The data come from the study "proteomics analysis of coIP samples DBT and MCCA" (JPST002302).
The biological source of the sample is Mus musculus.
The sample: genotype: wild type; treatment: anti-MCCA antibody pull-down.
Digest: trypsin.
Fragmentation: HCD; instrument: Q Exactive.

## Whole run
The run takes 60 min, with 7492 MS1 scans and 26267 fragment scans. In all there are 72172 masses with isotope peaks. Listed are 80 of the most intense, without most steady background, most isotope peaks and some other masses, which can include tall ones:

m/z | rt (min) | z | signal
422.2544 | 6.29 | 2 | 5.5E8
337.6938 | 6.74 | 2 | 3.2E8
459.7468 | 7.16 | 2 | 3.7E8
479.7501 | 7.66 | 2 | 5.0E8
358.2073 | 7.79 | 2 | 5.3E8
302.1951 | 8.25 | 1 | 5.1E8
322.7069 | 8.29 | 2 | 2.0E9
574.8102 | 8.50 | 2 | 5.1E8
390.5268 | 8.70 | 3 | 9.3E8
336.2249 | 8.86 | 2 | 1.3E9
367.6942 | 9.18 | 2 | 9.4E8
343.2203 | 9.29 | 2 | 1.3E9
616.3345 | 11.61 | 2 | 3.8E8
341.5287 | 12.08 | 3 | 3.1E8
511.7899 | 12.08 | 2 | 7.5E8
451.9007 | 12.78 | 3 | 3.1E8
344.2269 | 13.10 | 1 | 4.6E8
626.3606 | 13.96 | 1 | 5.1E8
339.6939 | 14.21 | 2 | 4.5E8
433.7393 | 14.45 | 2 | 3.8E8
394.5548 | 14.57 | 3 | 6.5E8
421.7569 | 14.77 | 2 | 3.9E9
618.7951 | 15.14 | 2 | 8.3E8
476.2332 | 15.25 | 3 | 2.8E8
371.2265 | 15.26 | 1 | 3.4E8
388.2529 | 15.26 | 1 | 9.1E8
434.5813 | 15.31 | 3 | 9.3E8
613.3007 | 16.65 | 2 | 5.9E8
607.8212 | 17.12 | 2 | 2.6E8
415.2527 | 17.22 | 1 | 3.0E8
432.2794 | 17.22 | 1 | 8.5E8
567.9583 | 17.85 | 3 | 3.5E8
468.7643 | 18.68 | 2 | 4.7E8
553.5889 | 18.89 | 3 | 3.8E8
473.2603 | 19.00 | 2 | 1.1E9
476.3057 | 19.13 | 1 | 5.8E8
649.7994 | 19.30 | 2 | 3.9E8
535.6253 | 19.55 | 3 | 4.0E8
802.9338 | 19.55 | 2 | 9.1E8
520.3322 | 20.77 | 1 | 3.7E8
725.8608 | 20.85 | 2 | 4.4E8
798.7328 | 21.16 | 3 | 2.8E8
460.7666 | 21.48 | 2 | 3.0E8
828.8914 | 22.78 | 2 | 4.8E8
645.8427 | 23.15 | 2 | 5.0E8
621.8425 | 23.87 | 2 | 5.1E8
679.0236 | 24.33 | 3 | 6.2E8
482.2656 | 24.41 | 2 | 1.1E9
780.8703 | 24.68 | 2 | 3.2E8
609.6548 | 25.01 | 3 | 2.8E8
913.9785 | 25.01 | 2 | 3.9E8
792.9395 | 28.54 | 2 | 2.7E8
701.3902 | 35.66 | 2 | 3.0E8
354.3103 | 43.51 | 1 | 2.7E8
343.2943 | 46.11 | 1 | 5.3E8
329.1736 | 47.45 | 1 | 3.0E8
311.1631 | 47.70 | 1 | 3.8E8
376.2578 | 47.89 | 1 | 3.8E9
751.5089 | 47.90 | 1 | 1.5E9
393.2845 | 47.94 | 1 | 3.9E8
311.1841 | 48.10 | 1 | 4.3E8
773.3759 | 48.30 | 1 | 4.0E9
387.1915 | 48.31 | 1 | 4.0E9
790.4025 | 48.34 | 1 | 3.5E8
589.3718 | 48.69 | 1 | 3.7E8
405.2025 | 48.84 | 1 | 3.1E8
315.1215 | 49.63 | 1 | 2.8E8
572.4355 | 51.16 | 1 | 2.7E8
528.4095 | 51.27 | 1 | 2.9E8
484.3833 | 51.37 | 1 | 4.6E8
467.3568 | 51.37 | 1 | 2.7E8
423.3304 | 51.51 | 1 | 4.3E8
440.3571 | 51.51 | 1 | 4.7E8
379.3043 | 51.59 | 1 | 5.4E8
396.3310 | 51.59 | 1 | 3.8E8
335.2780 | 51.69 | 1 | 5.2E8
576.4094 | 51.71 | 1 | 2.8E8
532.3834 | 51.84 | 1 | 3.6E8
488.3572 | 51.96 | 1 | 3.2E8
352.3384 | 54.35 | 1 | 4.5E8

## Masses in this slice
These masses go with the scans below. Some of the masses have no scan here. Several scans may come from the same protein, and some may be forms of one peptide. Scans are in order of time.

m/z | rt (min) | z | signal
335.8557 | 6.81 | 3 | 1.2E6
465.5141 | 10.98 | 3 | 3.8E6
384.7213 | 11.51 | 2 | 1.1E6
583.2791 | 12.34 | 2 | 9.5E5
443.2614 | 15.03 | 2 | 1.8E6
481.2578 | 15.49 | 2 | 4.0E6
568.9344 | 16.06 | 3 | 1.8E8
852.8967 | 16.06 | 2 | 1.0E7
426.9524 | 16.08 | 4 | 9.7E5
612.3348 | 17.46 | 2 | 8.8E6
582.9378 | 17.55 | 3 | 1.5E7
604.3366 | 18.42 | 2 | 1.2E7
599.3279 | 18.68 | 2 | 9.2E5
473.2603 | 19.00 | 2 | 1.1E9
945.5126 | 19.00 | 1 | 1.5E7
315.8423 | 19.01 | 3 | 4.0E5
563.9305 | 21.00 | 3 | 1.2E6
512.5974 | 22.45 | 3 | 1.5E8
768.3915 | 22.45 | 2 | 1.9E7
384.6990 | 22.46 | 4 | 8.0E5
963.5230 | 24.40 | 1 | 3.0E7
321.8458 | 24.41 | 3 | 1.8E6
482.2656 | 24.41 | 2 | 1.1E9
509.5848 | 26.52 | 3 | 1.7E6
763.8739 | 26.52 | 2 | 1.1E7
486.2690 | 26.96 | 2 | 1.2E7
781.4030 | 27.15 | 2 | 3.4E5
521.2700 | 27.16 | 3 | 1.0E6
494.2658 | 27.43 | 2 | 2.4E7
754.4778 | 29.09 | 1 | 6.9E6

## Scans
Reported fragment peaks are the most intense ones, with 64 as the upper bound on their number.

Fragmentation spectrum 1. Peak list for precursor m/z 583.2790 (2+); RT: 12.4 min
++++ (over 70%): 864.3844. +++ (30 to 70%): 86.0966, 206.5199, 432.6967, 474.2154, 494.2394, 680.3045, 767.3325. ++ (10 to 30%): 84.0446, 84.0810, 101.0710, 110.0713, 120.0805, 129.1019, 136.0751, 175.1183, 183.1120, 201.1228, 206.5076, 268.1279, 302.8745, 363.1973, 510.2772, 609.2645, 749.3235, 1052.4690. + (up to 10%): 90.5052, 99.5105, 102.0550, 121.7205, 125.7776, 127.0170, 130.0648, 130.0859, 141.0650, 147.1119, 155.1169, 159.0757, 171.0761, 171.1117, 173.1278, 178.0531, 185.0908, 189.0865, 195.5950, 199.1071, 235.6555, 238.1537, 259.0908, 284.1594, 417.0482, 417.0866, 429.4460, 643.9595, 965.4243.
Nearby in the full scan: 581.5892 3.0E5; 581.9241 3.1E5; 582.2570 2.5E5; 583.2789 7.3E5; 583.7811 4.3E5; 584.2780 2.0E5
Suggested sequence: LSTPSADMSTR
ID confidence: 99%
Other possibilities: none found
Source protein: Methylcrotonoyl-CoA carboxylase subunit alpha, mitochondrial (Mccc1, Q99MR8)
Peaks accounted for: y8 = 864.3844 | y8(2+) = 432.6967 | y7 = 767.3325 | imm L/I = 86.0966 | y4 = 494.2394 | y9-18(2+) = 474.2154 | y6 = 680.3045 | y1 = 175.1183 | y5 = 609.2645 | b2-18 = 183.1120 | b2 = 201.1228 | y3 = 363.1973 | y7-18 = 749.3235 | y10 = 1052.4690 | b3-18 = 284.1594 | int(ST-18) = 171.0761 | int(TP-28) = 171.1117 | a2 = 173.1278 | int(TP) = 199.1071 | int(PS) = 185.0908 | y9 = 965.4243 | int(ST) = 189.0865 | int(SA) = 159.0757 | int(SA-18) = 141.0650

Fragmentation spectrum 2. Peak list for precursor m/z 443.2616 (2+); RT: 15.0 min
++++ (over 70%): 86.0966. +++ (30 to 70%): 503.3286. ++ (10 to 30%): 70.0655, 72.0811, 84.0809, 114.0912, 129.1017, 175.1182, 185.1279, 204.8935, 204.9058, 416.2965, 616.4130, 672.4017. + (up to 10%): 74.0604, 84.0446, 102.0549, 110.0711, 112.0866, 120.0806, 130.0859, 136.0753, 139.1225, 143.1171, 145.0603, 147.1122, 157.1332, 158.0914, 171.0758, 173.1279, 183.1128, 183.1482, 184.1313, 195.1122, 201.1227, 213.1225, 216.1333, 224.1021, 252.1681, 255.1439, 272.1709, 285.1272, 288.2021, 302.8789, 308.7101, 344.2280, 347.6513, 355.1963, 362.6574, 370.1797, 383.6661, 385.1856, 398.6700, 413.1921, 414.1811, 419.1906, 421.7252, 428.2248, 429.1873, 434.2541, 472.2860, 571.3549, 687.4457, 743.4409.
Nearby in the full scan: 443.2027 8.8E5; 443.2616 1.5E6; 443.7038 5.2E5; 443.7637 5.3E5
Suggested sequence: (pyro)-QSALSKLR
ID confidence: 99%
Other possibilities: none found
Source protein: Methylcrotonoyl-CoA carboxylase subunit alpha, mitochondrial (Mccc1, Q99MR8)
Peaks accounted for: imm L/I = 86.0966 | y4 = 503.3286 | y1 = 175.1182 | y3 = 416.2965 | y5 = 616.4130 | int(AL) = 185.1279 | imm K-17 = 84.0809 | y2 = 288.2021 | a1 = 84.0446 | imm R-17 = 112.0866 | y5(2+) = 308.7101 | int(LS-28) = 173.1279 | int(AL-28) = 157.1332 | int(LS) = 201.1227 | y4(2+) = 252.1681 | y6(2+) = 344.2280 | int(SK) = 216.1333 | p-18(2+) = 434.2541 | y1-17 = 158.0914 | a2 = 171.0758 | y6 = 687.4457 | int(LS-18) = 183.1128

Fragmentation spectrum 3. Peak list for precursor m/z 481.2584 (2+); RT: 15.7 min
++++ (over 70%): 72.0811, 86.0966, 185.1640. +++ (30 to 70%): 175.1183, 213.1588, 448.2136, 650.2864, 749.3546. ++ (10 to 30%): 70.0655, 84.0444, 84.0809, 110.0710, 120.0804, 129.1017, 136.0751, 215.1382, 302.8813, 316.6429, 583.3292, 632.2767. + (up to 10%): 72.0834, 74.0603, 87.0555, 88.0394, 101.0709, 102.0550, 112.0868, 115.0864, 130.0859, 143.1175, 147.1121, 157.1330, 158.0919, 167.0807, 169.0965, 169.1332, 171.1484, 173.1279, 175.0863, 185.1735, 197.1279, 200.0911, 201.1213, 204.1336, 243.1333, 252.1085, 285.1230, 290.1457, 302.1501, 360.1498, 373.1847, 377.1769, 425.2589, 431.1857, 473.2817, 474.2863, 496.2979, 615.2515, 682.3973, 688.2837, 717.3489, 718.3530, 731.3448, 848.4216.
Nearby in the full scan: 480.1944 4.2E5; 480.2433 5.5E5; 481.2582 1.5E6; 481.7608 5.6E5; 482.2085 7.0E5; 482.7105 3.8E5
Suggested sequence: LVVW(ox)ASDR
ID confidence: 90%
Other possibilities: none found
Source protein: Methylcrotonoyl-CoA carboxylase subunit alpha, mitochondrial (Mccc1, Q99MR8)
Peaks accounted for: imm L/I = 86.0966 | imm V = 72.0811 | a2 = 185.1640 | y6 = 749.3546 | b2 = 213.1588 | y1 = 175.1183 | y4 = 448.2136 | y5 = 650.2864 | y5-18 = 632.2767 | y5-18(2+) = 316.6429 | y3 = 377.1769 | int(VW(ox)) = 302.1501 | y7 = 848.4216 | imm R-17 = 112.0868 | int(VW(ox)A) = 373.1847 | imm D = 88.0394 | y3-17 = 360.1498 | y2 = 290.1457 | y1-17 = 158.0919 | y6-18 = 731.3448 | y4-17 = 431.1857

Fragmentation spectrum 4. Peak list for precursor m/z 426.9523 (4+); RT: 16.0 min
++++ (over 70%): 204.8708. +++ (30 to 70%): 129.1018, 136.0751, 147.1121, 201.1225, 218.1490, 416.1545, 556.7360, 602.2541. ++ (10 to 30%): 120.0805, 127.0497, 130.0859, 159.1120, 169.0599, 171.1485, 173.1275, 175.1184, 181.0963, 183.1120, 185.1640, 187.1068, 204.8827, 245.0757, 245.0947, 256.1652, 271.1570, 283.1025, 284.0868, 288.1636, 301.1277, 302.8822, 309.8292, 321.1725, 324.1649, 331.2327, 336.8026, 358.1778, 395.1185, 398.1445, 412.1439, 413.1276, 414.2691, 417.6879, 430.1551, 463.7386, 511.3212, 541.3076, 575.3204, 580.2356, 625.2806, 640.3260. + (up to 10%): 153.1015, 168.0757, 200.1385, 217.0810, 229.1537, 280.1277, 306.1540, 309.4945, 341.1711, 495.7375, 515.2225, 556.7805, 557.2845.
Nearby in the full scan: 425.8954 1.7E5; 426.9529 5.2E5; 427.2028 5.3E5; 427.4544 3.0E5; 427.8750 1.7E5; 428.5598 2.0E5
Suggested sequence: QGDEVSVHYDPM(ox)IAK
ID confidence: 90%
Other possibilities: none found
Source protein: Methylcrotonoyl-CoA carboxylase subunit alpha, mitochondrial (Mccc1, Q99MR8)
Peaks accounted for: y2-17 = 201.1225 | y1-18 = 129.1018 | int(HYD) = 416.1545 | y1 = 147.1121 | y2 = 218.1490 | b10-18(2+) = 556.7360 | imm Y = 136.0751 | y5(2+) = 288.1636 | y1-17 = 130.0859 | y5-64(2+) = 256.1652 | b3-17 = 284.0868 | y3 = 331.2327 | b3-18 = 283.1025 | int(SVH) = 324.1649 | y5-64 = 511.3212 | b4-18 = 412.1439 | b8-18(2+) = 417.6879 | y8-64(2+) = 463.7386 | y5 = 575.3204 | y4-64 = 414.2691 | b2-17 = 169.0599 | int(PM(ox)I) = 358.1778 | b4-17 = 413.1276 | b4 = 430.1551 | b2-18 = 168.0757 | y8(2+) = 495.7375 | y2-18 = 200.1385 | int(VHYD) = 515.2225 | int(SVH-18) = 306.1540

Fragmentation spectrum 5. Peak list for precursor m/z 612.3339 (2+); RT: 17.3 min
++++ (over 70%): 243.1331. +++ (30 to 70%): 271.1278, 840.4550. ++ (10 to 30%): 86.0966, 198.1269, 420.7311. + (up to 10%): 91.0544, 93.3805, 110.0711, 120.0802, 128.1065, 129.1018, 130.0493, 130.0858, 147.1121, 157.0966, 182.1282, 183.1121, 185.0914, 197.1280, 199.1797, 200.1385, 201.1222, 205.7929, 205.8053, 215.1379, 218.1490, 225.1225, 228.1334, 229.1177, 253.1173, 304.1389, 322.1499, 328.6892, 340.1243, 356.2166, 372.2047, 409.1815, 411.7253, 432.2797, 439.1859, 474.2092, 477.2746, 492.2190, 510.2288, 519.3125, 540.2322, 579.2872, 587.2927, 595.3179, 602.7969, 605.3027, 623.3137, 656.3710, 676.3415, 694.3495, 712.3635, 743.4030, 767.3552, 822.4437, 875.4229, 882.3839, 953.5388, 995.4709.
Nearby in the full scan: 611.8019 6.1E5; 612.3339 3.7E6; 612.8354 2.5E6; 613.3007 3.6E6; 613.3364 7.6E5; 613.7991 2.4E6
Suggested sequence: (ac)-DLLPSHSTIAK
ID confidence: 80%
Other possibilities: none found
Source protein: Methylcrotonoyl-CoA carboxylase subunit alpha, mitochondrial (Mccc1, Q99MR8), if the peptide is right
Peaks accounted for: a2 = 243.1331 | y8 = 840.4550 | b2 = 271.1278 | y8(2+) = 420.7311 | imm L/I = 86.0966 | int(PSHSTI) = 623.3137 | y7 = 743.4030 | y1 = 147.1121 | b2-18 = 253.1173 | y9 = 953.5388 | y6 = 656.3710 | y1-18 = 129.1018 | y2 = 218.1490 | y2-18 = 200.1385 | y5 = 519.3125 | int(PSHST) = 510.2288 | y9(2+) = 477.2746 | y8-18 = 822.4437 | y1-17 = 130.0858 | imm H = 110.0711 | y4 = 432.2797 | y7(2+) = 372.2047 | y6(2+) = 328.6892 | int(TI) = 215.1379 | y8-18(2+) = 411.7253 | int(PSH-18) = 304.1389 | a1 = 130.0493 | a3 = 356.2166 | y2-17 = 201.1222 | int(PSH) = 322.1499 | int(PSHS) = 409.1815 | int(TI-18) = 197.1280 | int(PS-28) = 157.0966 | b8-18 = 875.4229 | int(PS) = 185.0914

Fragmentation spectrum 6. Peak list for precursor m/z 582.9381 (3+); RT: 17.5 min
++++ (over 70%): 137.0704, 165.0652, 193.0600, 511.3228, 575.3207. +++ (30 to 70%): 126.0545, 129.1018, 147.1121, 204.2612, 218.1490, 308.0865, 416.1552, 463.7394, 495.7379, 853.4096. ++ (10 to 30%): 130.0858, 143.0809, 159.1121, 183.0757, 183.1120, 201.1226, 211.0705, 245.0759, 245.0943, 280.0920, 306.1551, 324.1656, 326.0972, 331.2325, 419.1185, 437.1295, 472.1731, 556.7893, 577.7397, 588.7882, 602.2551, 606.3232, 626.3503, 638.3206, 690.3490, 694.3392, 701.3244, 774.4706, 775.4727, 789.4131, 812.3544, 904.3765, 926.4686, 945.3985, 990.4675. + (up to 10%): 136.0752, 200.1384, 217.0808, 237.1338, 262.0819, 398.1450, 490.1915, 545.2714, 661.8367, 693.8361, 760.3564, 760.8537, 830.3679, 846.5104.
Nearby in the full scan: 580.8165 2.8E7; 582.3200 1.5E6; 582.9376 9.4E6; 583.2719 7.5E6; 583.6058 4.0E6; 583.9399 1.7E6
Relative to scan 4, this peptide measures about 42.01 Da heavier. The peaks in common include scan 4's y1, y2, y3, y5 and y8(2+).
Suggested sequence: (ac)-QGDEVSVHYDPM(ox)IAK
ID confidence: 60%
Other possibilities: (ac)-QGDEVSVHYDP(ox)MIAK [20%]
Source protein: Methylcrotonoyl-CoA carboxylase subunit alpha, mitochondrial (Mccc1, Q99MR8), if the peptide is right
Fragments explained for the first candidate: y5 = 575.3207 | y5-64 = 511.3228 | y8(2+) = 495.7379 | y2 = 218.1490 | y7 = 853.4096 | y8-64(2+) = 463.7394 | y1-18 = 129.1018 | int(HYD) = 416.1552 | y1 = 147.1121 | y10(2+) = 588.7882 | y7-64 = 789.4131 | b2-17 = 211.0705 | y1-17 = 130.0858 | y8 = 990.4675 | int(SVH) = 324.1656 | y8-64 = 926.4686 | b3-17 = 326.0972 | b10-18(2+) = 577.7397 | y11(2+) = 638.3206 | y10-64(2+) = 556.7893 | y6 = 690.3490 | y11-64(2+) = 606.3232 | y3 = 331.2325 | a1 = 143.0809 | y6-64 = 626.3503 | int(SVH-18) = 306.1551 | y12-18(2+) iso1 = 694.3392 | y2-17 = 201.1226 | y12-18(2+) = 693.8361 | imm Y = 136.0752 | y9(2+) = 545.2714 | y13(2+) iso1 = 760.8537 | y2-18 = 200.1384 | y13(2+) = 760.3564

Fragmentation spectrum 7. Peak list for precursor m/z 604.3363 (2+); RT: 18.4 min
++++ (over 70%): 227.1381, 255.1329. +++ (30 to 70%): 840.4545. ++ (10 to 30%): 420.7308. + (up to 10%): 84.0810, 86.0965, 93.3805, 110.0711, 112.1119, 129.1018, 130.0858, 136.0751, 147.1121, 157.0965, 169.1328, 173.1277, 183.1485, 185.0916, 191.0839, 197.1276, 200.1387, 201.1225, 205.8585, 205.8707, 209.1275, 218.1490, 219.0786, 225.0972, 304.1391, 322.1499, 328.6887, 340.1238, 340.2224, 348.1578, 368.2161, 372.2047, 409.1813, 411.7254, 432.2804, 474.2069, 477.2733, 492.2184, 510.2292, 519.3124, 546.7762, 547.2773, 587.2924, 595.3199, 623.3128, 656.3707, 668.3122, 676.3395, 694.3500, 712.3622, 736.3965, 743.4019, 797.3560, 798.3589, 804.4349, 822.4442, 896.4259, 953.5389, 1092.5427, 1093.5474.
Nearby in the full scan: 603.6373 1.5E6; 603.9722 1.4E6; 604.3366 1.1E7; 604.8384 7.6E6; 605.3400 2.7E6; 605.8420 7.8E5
Suggested sequence: (+26)-DLLPSHSTIAK
ID confidence: 85%
Other possibilities: none found
Source protein: Methylcrotonoyl-CoA carboxylase subunit alpha, mitochondrial (Mccc1, Q99MR8)
Peaks accounted for: a2 = 227.1381 | b2 = 255.1329 | y8 = 840.4545 | y8(2+) = 420.7308 | imm L/I = 86.0965 | int(PSHSTI) = 623.3128 | y9 = 953.5389 | y7 = 743.4019 | y5 = 519.3124 | y6 = 656.3707 | y1 = 147.1121 | y2 = 218.1490 | y1-18 = 129.1018 | y8-18 = 822.4442 | int(PSHST) = 510.2292 | imm H = 110.0711 | y9(2+) = 477.2733 | imm K-17 = 84.0810 | y1-17 = 130.0858 | y4 = 432.2804 | y6(2+) = 328.6887 | b3 = 368.2161 | int(PSH) = 322.1499 | y7(2+) = 372.2047 | y8-18(2+) = 411.7254 | int(PSHS) = 409.1813 | y2-17 = 201.1225 | a3 = 340.2224 | int(PSH-18) = 304.1391 | int(PS) = 185.0916 | y2-18 = 200.1387 | int(SH) = 225.0972 | int(PS-28) = 157.0965

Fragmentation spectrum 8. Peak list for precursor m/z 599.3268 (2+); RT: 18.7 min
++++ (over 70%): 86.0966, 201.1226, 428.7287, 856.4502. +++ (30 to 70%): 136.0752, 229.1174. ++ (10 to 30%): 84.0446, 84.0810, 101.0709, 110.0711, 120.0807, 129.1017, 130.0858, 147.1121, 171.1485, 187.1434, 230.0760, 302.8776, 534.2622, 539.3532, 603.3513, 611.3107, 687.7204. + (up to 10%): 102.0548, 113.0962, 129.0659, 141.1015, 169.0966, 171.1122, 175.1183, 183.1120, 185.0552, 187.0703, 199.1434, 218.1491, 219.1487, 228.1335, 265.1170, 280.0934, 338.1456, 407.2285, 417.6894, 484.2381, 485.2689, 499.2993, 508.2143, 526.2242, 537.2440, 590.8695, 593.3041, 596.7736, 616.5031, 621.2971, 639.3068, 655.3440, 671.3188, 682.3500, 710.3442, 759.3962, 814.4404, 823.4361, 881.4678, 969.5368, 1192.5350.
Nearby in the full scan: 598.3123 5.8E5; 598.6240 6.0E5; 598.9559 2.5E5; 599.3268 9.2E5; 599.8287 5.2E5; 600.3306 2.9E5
Suggested sequence: DLLPSH(ox)STIAK
ID confidence: 40%
Other possibilities: DLLP(ox)SHSTIAK [25%]
Source protein: Methylcrotonoyl-CoA carboxylase subunit alpha, mitochondrial (Mccc1, Q99MR8), if the peptide is right
Fragments explained for the first candidate: a2 = 201.1226 | imm L/I = 86.0966 | y8 = 856.4502 | y8(2+) = 428.7287 | b2 = 229.1174 | y1-18 = 129.1017 | y1 = 147.1121 | imm H = 110.0711 | y1-17 = 130.0858 | imm K-17 = 84.0810 | int(PSH(ox)STI) = 639.3068 | int(PSH(ox)ST) = 526.2242 | y7 = 759.3962 | y9 = 969.5368 | y2 = 218.1491 | int(PSH(ox)) = 338.1456 | y9(2+) = 485.2689 | y6-17 = 655.3440

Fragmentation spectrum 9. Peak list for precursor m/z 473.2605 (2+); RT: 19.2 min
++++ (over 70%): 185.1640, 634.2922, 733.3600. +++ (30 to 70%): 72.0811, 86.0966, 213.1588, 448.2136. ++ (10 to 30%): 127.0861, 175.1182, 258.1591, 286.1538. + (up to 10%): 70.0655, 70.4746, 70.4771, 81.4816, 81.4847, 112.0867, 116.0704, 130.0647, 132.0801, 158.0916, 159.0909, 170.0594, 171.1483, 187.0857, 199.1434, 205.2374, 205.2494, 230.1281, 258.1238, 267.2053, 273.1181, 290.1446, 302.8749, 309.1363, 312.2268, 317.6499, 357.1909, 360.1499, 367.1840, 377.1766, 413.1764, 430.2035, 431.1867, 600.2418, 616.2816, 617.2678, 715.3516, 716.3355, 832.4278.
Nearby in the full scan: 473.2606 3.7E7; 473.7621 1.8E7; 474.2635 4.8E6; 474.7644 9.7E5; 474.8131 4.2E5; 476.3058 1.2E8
Against scan 3, this peptide measures about 16.00 Da lighter. The peaks in common include that scan's b2, y1, y2, y3 and y4. Shifted by that mass: that scan's y5 to 634.2922, y6 to 733.3600, y7 to 832.4278.
Suggested sequence: LVVWASDR
ID confidence: 99%
Other possibilities: none found
Source protein: Methylcrotonoyl-CoA carboxylase subunit alpha, mitochondrial (Mccc1, Q99MR8)
Peaks accounted for: a2 = 185.1640 | y6 = 733.3600 | y5 = 634.2922 | b2 = 213.1588 | imm L/I = 86.0966 | imm V = 72.0811 | y4 = 448.2136 | y1 = 175.1182 | int(VW-28) = 258.1591 | int(VW) = 286.1538 | y3 = 377.1766 | imm W = 159.0909 | y5-17(2+) = 309.1363 | y7 = 832.4278 | int(VV-28) = 171.1483 | y3-17 = 360.1499 | y4-17 = 431.1867 | b3 = 312.2268 | y1-17 = 158.0916 | y2-17 = 273.1181 | y5(2+) = 317.6499 | y5-17 = 617.2678 | int(VWA) = 357.1909 | y6-18 = 715.3516 | int(WA) = 258.1238 | imm R-17 = 112.0867 | y5-18 = 616.2816 | y6-17 = 716.3355 | y6(2+) = 367.1840 | int(VV) = 199.1434 | y2 = 290.1446 | y4-18 = 430.2035 | int(WA-28) = 230.1281

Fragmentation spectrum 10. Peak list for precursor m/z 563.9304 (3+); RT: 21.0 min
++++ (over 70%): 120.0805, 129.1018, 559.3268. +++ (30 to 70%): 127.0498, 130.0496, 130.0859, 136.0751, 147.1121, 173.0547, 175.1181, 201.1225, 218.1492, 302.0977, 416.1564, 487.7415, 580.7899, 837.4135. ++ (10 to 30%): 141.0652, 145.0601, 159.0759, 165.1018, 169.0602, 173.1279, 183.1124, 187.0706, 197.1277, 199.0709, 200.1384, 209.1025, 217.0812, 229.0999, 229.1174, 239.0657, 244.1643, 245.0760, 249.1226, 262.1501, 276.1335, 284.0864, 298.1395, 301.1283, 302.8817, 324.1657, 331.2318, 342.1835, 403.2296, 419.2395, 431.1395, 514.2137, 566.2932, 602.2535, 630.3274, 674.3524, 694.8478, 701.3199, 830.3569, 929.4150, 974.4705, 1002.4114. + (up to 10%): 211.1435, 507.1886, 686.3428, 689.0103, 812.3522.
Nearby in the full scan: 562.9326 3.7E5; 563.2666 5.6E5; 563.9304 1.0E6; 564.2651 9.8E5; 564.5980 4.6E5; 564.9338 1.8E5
Against scan 4, this peptide measures about 15.01 Da lighter. Recurring here: that scan's y1, y2 and y3.
Suggested sequence: Q(deam)GDEVSVHYDPMIAK
ID confidence: 98%
Other possibilities: none found
Source protein: Methylcrotonoyl-CoA carboxylase subunit alpha, mitochondrial (Mccc1, Q99MR8)
Peaks accounted for: y5 = 559.3268 | y1-18 = 129.1018 | y8(2+) = 487.7415 | y1 = 147.1121 | y2 = 218.1492 | y7 = 837.4135 | imm Y = 136.0751 | y1-17 = 130.0859 | y10(2+) = 580.7899 | int(GD) = 173.0547 | y2-17 = 201.1225 | int(HYD) = 416.1564 | b3 = 302.0977 | y8 = 974.4705 | b2 = 187.0706 | int(GD-28) = 145.0601 | y3 = 331.2318 | y2-18 = 200.1384 | int(SVH) = 324.1657 | y6 = 674.3524 | int(DE) = 245.0760 | int(PM) = 229.0999 | int(EV) = 229.1174 | y11(2+) = 630.3274 | y12(2+) = 694.8478 | int(DE-28) = 217.0812 | int(PMI) = 342.1835 | int(HY) = 301.1283 | b4 = 431.1395 | a2 = 159.0759 | b3-18 = 284.0864 | b2-18 = 169.0602 | int(YDPM) = 507.1886

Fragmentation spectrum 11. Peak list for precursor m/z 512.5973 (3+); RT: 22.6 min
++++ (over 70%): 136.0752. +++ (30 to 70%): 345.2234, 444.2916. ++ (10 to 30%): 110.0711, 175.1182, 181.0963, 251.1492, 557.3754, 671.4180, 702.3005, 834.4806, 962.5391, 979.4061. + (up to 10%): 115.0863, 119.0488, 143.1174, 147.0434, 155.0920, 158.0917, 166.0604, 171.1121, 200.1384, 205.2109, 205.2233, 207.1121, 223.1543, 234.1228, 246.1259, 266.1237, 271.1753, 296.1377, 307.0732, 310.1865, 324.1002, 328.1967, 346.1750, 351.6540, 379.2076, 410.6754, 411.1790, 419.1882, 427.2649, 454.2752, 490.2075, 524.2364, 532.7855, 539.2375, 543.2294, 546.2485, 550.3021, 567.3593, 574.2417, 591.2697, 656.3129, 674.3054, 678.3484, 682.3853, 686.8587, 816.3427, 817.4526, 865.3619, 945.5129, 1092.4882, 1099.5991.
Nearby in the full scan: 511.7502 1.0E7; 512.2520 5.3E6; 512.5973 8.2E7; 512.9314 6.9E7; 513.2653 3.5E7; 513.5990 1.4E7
Suggested sequence: YC(cam)LHQYNIVGLR
ID confidence: 99%
Other possibilities: none found
Source protein: Methylcrotonoyl-CoA carboxylase subunit alpha, mitochondrial (Mccc1, Q99MR8)
Peaks accounted for: imm Y = 136.0752 | y4 = 444.2916 | y3 = 345.2234 | y1 = 175.1182 | imm H = 110.0711 | y5 = 557.3754 | y8 = 962.5391 | y6 = 671.4180 | y7 = 834.4806 | b7 = 979.4061 | b5 = 702.3005 | int(LH) = 251.1492 | y9(2+) = 550.3021 | int(C(cam)LH) = 411.1790 | b2 = 324.1002 | int(HQ) = 266.1237 | b4 = 574.2417 | y3-17 = 328.1967 | int(LHQ) = 379.2076 | b6 = 865.3619 | y1-17 = 158.0917 | int(GL-28) = 143.1174 | a4 = 546.2485 | y4-17 = 427.2649 | y8-17 = 945.5129 | b5(2+) = 351.6540 | int(LH-28) = 223.1543 | int(C(cam)LHQ) = 539.2375 | int(HQYN) = 543.2294 | y9 = 1099.5991 | y11(2+) = 686.8587 | b7(2+) = 490.2075 | y2-17 = 271.1753 | y11-17(2+) = 678.3484 | int(GL) = 171.1121 | b8 = 1092.4882 | y7-17 = 817.4526 | a5 = 674.3054

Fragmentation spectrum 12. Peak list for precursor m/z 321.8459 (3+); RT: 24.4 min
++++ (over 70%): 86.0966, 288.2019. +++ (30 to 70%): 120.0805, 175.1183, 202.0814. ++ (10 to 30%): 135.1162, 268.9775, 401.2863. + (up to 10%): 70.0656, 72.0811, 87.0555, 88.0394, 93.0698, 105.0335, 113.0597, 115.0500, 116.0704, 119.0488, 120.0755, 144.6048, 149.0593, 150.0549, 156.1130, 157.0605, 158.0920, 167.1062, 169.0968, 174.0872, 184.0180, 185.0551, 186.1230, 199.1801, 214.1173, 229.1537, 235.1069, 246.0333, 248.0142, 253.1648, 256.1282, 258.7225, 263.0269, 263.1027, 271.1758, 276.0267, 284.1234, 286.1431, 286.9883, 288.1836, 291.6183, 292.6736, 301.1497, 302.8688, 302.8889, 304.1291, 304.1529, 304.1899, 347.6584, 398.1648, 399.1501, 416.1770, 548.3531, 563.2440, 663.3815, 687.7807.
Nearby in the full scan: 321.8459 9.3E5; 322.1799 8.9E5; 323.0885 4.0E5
Suggested sequence: SNVDFLLR
ID confidence: 99%
Other possibilities: none found
Source protein: Methylcrotonoyl-CoA carboxylase subunit alpha, mitochondrial (Mccc1, Q99MR8)
Peaks accounted for: imm L/I = 86.0966 | y2 = 288.2019 | imm F = 120.0805 | b2 = 202.0814 | y1 = 175.1183 | y3 = 401.2863 | imm V = 72.0811 | b3 = 301.1497 | y2-17 = 271.1758 | b4 = 416.1770 | y1-17 = 158.0920 | imm D = 88.0394 | b2-17 = 185.0551 | y5 = 663.3815 | int(DF-28) = 235.1069 | b4-17 = 399.1501 | b3-17 = 284.1234 | int(NV-28) = 186.1230 | y2(2+) = 144.6048 | a2 = 174.0872 | y4 = 548.3531 | int(NV) = 214.1173 | int(DF) = 263.1027 | imm N = 87.0555 | b4-18 = 398.1648 | b5 = 563.2440

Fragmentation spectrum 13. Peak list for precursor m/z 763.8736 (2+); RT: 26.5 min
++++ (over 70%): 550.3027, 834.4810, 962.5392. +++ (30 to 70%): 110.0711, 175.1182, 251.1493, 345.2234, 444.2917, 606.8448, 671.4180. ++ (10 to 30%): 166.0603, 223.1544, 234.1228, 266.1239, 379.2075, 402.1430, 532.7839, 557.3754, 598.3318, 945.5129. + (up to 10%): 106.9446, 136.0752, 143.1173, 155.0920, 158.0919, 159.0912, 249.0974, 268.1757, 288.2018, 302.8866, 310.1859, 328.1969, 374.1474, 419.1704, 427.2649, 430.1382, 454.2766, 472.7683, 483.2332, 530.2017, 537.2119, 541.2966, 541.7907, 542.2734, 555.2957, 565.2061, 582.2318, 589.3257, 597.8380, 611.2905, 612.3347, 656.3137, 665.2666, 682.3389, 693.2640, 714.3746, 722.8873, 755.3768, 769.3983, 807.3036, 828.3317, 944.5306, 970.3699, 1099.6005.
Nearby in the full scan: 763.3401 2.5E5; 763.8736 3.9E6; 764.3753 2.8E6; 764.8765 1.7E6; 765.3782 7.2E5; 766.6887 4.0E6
Relative to scan 11, this peptide measures about 9.04 Da lighter. The peaks in common include that scan's y3, y4, y5, y6, y7, y8, y9 and y9(2+). Moved by the same mass, divided by the ion's charge: scan 11's b4 to 565.2061, b5 to 693.2640, b7 to 970.3699, y11(2+) to 682.3389.
Suggested sequence: YC(triox)LHQYNIVGLR
ID confidence: 90%
Other possibilities: none found
Source protein: Methylcrotonoyl-CoA carboxylase subunit alpha, mitochondrial (Mccc1, Q99MR8)
Peaks accounted for: y8 = 962.5392 | y9(2+) = 550.3027 | y7 = 834.4810 | y3 = 345.2234 | int(LH) = 251.1493 | imm H = 110.0711 | y6 = 671.4180 | y4 = 444.2917 | y10(2+) = 606.8448 | y1 = 175.1182 | int(LHQ) = 379.2075 | y5 = 557.3754 | y8-17 = 945.5129 | int(HQ) = 266.1239 | y10-17(2+) = 598.3318 | int(LH-28) = 223.1544 | int(C(triox)LH) = 402.1430 | imm Y = 136.0752 | y11(2+) = 682.3389 | b4 = 565.2061 | int(C(triox)LHQ) = 530.2017 | b5 = 693.2640 | y2 = 288.2018 | a5 = 665.2666 | y3-17 = 328.1969 | y9 = 1099.6005 | y9-17(2+) = 541.7907 | y1-17 = 158.0919 | a4 = 537.2119 | int(LHQY) = 542.2734 | y4-17 = 427.2649 | b7 = 970.3699

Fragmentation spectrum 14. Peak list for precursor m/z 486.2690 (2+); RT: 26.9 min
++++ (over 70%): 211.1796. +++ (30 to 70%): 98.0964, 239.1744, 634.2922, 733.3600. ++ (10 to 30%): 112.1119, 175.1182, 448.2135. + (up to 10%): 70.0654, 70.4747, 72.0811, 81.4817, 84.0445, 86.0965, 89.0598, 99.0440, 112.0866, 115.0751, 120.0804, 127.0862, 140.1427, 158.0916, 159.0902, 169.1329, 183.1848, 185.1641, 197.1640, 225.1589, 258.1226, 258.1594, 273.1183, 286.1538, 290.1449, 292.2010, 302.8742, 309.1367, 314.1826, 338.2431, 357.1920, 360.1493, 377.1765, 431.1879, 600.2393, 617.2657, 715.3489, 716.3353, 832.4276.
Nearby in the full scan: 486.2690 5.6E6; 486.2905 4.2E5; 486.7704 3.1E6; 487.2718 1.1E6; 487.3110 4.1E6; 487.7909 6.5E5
Compared with scan 9, the neutral mass is about 26.02 Da heavier. Recurring here: that scan's y1, y2, y3, y4, y5, y6 and y7. Shifted by that mass: that scan's b2 to 239.1744, b3 to 338.2431.
Suggested sequence: (+26)-LVVWASDR
ID confidence: 85%
Other possibilities: none found
Source protein: Methylcrotonoyl-CoA carboxylase subunit alpha, mitochondrial (Mccc1, Q99MR8)
Peaks accounted for: a2 = 211.1796 | y6 = 733.3600 | b2 = 239.1744 | y5 = 634.2922 | y1 = 175.1182 | y4 = 448.2135 | a1 = 112.1119 | imm L/I = 86.0965 | b3 = 338.2431 | imm V = 72.0811 | int(VW) = 286.1538 | y3-17 = 360.1493 | y3 = 377.1765 | y4-17 = 431.1879 | y1-17 = 158.0916 | y2-17 = 273.1183 | y5-17 = 617.2657 | int(VW-28) = 258.1594 | imm W = 159.0902 | int(VWA) = 357.1920 | imm R-17 = 112.0866 | y6-17 = 716.3353 | int(WA) = 258.1226 | y2 = 290.1449 | y5-17(2+) = 309.1367 | y7 = 832.4276 | y6-18 = 715.3489

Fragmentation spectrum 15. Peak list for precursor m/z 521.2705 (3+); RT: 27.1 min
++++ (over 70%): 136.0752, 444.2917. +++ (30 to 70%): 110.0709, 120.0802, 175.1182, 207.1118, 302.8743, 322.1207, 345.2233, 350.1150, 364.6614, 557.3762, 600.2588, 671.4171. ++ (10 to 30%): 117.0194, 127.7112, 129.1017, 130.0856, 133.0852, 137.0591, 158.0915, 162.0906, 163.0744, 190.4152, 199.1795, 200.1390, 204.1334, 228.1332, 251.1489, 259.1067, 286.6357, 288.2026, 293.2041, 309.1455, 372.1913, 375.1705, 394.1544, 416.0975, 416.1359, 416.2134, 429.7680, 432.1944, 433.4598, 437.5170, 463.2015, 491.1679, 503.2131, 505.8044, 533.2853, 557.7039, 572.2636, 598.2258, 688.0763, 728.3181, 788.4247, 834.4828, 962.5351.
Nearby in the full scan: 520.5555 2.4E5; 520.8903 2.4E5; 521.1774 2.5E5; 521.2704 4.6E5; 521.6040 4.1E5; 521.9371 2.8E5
Against scan 11, the neutral mass is about 26.02 Da heavier. The peaks in common include scan 11's y1, y3, y4, y5, y6, y7 and y8. Moved by the same mass, divided by the ion's charge: scan 11's b2 to 350.1150, b4 to 600.2588, b5 to 728.3181, b5(2+) to 364.6614, b7(2+) to 503.2131.
Suggested sequence: (+26)-YC(cam)LHQYNIVGLR
ID confidence: 90%
Other possibilities: none found
Source protein: Methylcrotonoyl-CoA carboxylase subunit alpha, mitochondrial (Mccc1, Q99MR8)
Peaks accounted for: y4 = 444.2917 | imm Y = 136.0752 | y1 = 175.1182 | imm H = 110.0709 | y3 = 345.2233 | b2 = 350.1150 | b4 = 600.2588 | b5(2+) = 364.6614 | y6 = 671.4171 | a2 = 322.1207 | y5 = 557.3762 | y7 = 834.4828 | b7(2+) = 503.2131 | int(NI) = 228.1332 | a1 = 162.0906 | a4 = 572.2636 | y8 = 962.5351 | b5 = 728.3181 | y1-17 = 158.0915 | int(NI-28) = 200.1390 | b3 = 463.2015 | y2 = 288.2026 | int(LH) = 251.1489

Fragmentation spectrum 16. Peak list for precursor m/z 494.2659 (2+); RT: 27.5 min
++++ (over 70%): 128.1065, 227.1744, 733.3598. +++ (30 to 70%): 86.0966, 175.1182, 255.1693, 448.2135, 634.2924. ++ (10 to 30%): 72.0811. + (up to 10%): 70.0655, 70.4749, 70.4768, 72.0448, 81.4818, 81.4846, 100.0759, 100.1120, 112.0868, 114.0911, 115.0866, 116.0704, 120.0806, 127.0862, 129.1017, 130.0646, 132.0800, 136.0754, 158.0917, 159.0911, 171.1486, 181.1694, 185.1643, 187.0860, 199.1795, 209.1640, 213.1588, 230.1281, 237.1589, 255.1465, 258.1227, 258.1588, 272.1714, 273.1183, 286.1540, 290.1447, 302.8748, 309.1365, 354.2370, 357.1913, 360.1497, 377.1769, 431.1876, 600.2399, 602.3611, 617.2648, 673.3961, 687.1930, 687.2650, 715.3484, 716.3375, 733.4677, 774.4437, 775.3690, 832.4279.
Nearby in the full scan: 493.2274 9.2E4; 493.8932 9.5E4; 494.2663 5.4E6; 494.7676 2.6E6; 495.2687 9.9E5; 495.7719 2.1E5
Relative to scan 9, this peptide measures about 42.01 Da heavier. Recurring here: that scan's y1, y2, y3, y4, y5, y6 and y7. Moved by the same mass: scan 9's b2 to 255.1693, b3 to 354.2370.
Suggested sequence: (ac)-LVVWASDR
ID confidence: 85%
Other possibilities: none found
Source protein: Methylcrotonoyl-CoA carboxylase subunit alpha, mitochondrial (Mccc1, Q99MR8)
Peaks accounted for: a1 = 128.1065 | a2 = 227.1744 | y6 = 733.3598 | y5 = 634.2924 | imm L/I = 86.0966 | b2 = 255.1693 | y1 = 175.1182 | y4 = 448.2135 | imm V = 72.0811 | y7 = 832.4279 | y3 = 377.1769 | imm W = 159.0911 | y3-17 = 360.1497 | int(VW) = 286.1540 | y4-17 = 431.1876 | y5-17(2+) = 309.1365 | int(VW-28) = 258.1588 | y5-17 = 617.2648 | b2-18 = 237.1589 | b3 = 354.2370 | y1-17 = 158.0917 | y2-17 = 273.1183 | y6-18 = 715.3484 | imm R-17 = 112.0868 | int(WA) = 258.1227 | int(VWA) = 357.1913 | int(WA-28) = 230.1281 | y2 = 290.1447 | y6-17 = 716.3375

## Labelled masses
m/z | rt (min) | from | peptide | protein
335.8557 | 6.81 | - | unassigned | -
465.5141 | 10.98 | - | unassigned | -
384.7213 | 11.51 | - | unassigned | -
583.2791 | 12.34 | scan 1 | LSTPSADMSTR | Mccc1
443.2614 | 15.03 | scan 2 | (pyro)-QSALSKLR | Mccc1
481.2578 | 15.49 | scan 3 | LVVW(ox)ASDR | Mccc1
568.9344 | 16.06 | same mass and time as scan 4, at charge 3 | QGDEVSVHYDPM(ox)IAK | Mccc1
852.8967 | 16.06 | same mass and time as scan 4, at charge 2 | QGDEVSVHYDPM(ox)IAK | Mccc1
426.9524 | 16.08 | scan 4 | QGDEVSVHYDPM(ox)IAK | Mccc1
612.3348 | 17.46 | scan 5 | (ac)-DLLPSHSTIAK (uncertain) | Mccc1, if the peptide is right
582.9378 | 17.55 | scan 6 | (ac)-QGDEVSVHYDPM(ox)IAK (uncertain) | Mccc1, if the peptide is right
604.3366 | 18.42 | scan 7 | (+26)-DLLPSHSTIAK | Mccc1
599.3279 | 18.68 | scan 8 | DLLPSH(ox)STIAK (only a guess) | Mccc1, if the peptide is right
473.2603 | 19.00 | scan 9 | LVVWASDR | Mccc1
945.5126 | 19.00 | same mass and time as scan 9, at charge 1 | LVVWASDR | Mccc1
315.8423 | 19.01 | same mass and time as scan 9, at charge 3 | LVVWASDR | Mccc1
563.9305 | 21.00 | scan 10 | Q(deam)GDEVSVHYDPMIAK | Mccc1
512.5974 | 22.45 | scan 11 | YC(cam)LHQYNIVGLR | Mccc1
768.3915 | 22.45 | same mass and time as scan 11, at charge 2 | YC(cam)LHQYNIVGLR | Mccc1
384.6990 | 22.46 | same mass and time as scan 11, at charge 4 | YC(cam)LHQYNIVGLR | Mccc1
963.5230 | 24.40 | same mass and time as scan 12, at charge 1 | SNVDFLLR | Mccc1
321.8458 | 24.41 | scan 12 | SNVDFLLR | Mccc1
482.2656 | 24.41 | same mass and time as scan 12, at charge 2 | SNVDFLLR | Mccc1
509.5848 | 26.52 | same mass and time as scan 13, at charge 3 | YC(triox)LHQYNIVGLR | Mccc1
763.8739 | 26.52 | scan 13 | YC(triox)LHQYNIVGLR | Mccc1
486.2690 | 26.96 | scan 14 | (+26)-LVVWASDR | Mccc1
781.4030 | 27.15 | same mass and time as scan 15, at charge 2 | (+26)-YC(cam)LHQYNIVGLR | Mccc1
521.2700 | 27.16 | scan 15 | (+26)-YC(cam)LHQYNIVGLR | Mccc1
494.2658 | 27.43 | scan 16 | (ac)-LVVWASDR | Mccc1
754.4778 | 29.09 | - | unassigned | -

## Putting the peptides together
- Scans 1, 2, 3, 4, 7, 9, 10, 11, 12, 13, 14, 15 and 16: 7 peptides of Methylcrotonoyl-CoA carboxylase subunit alpha, mitochondrial (Mccc1, Q99MR8). These scans cover residues 401-411, 418-468 and 491-501 of its 717 residues. Scans 5, 6 and 8 may belong here too.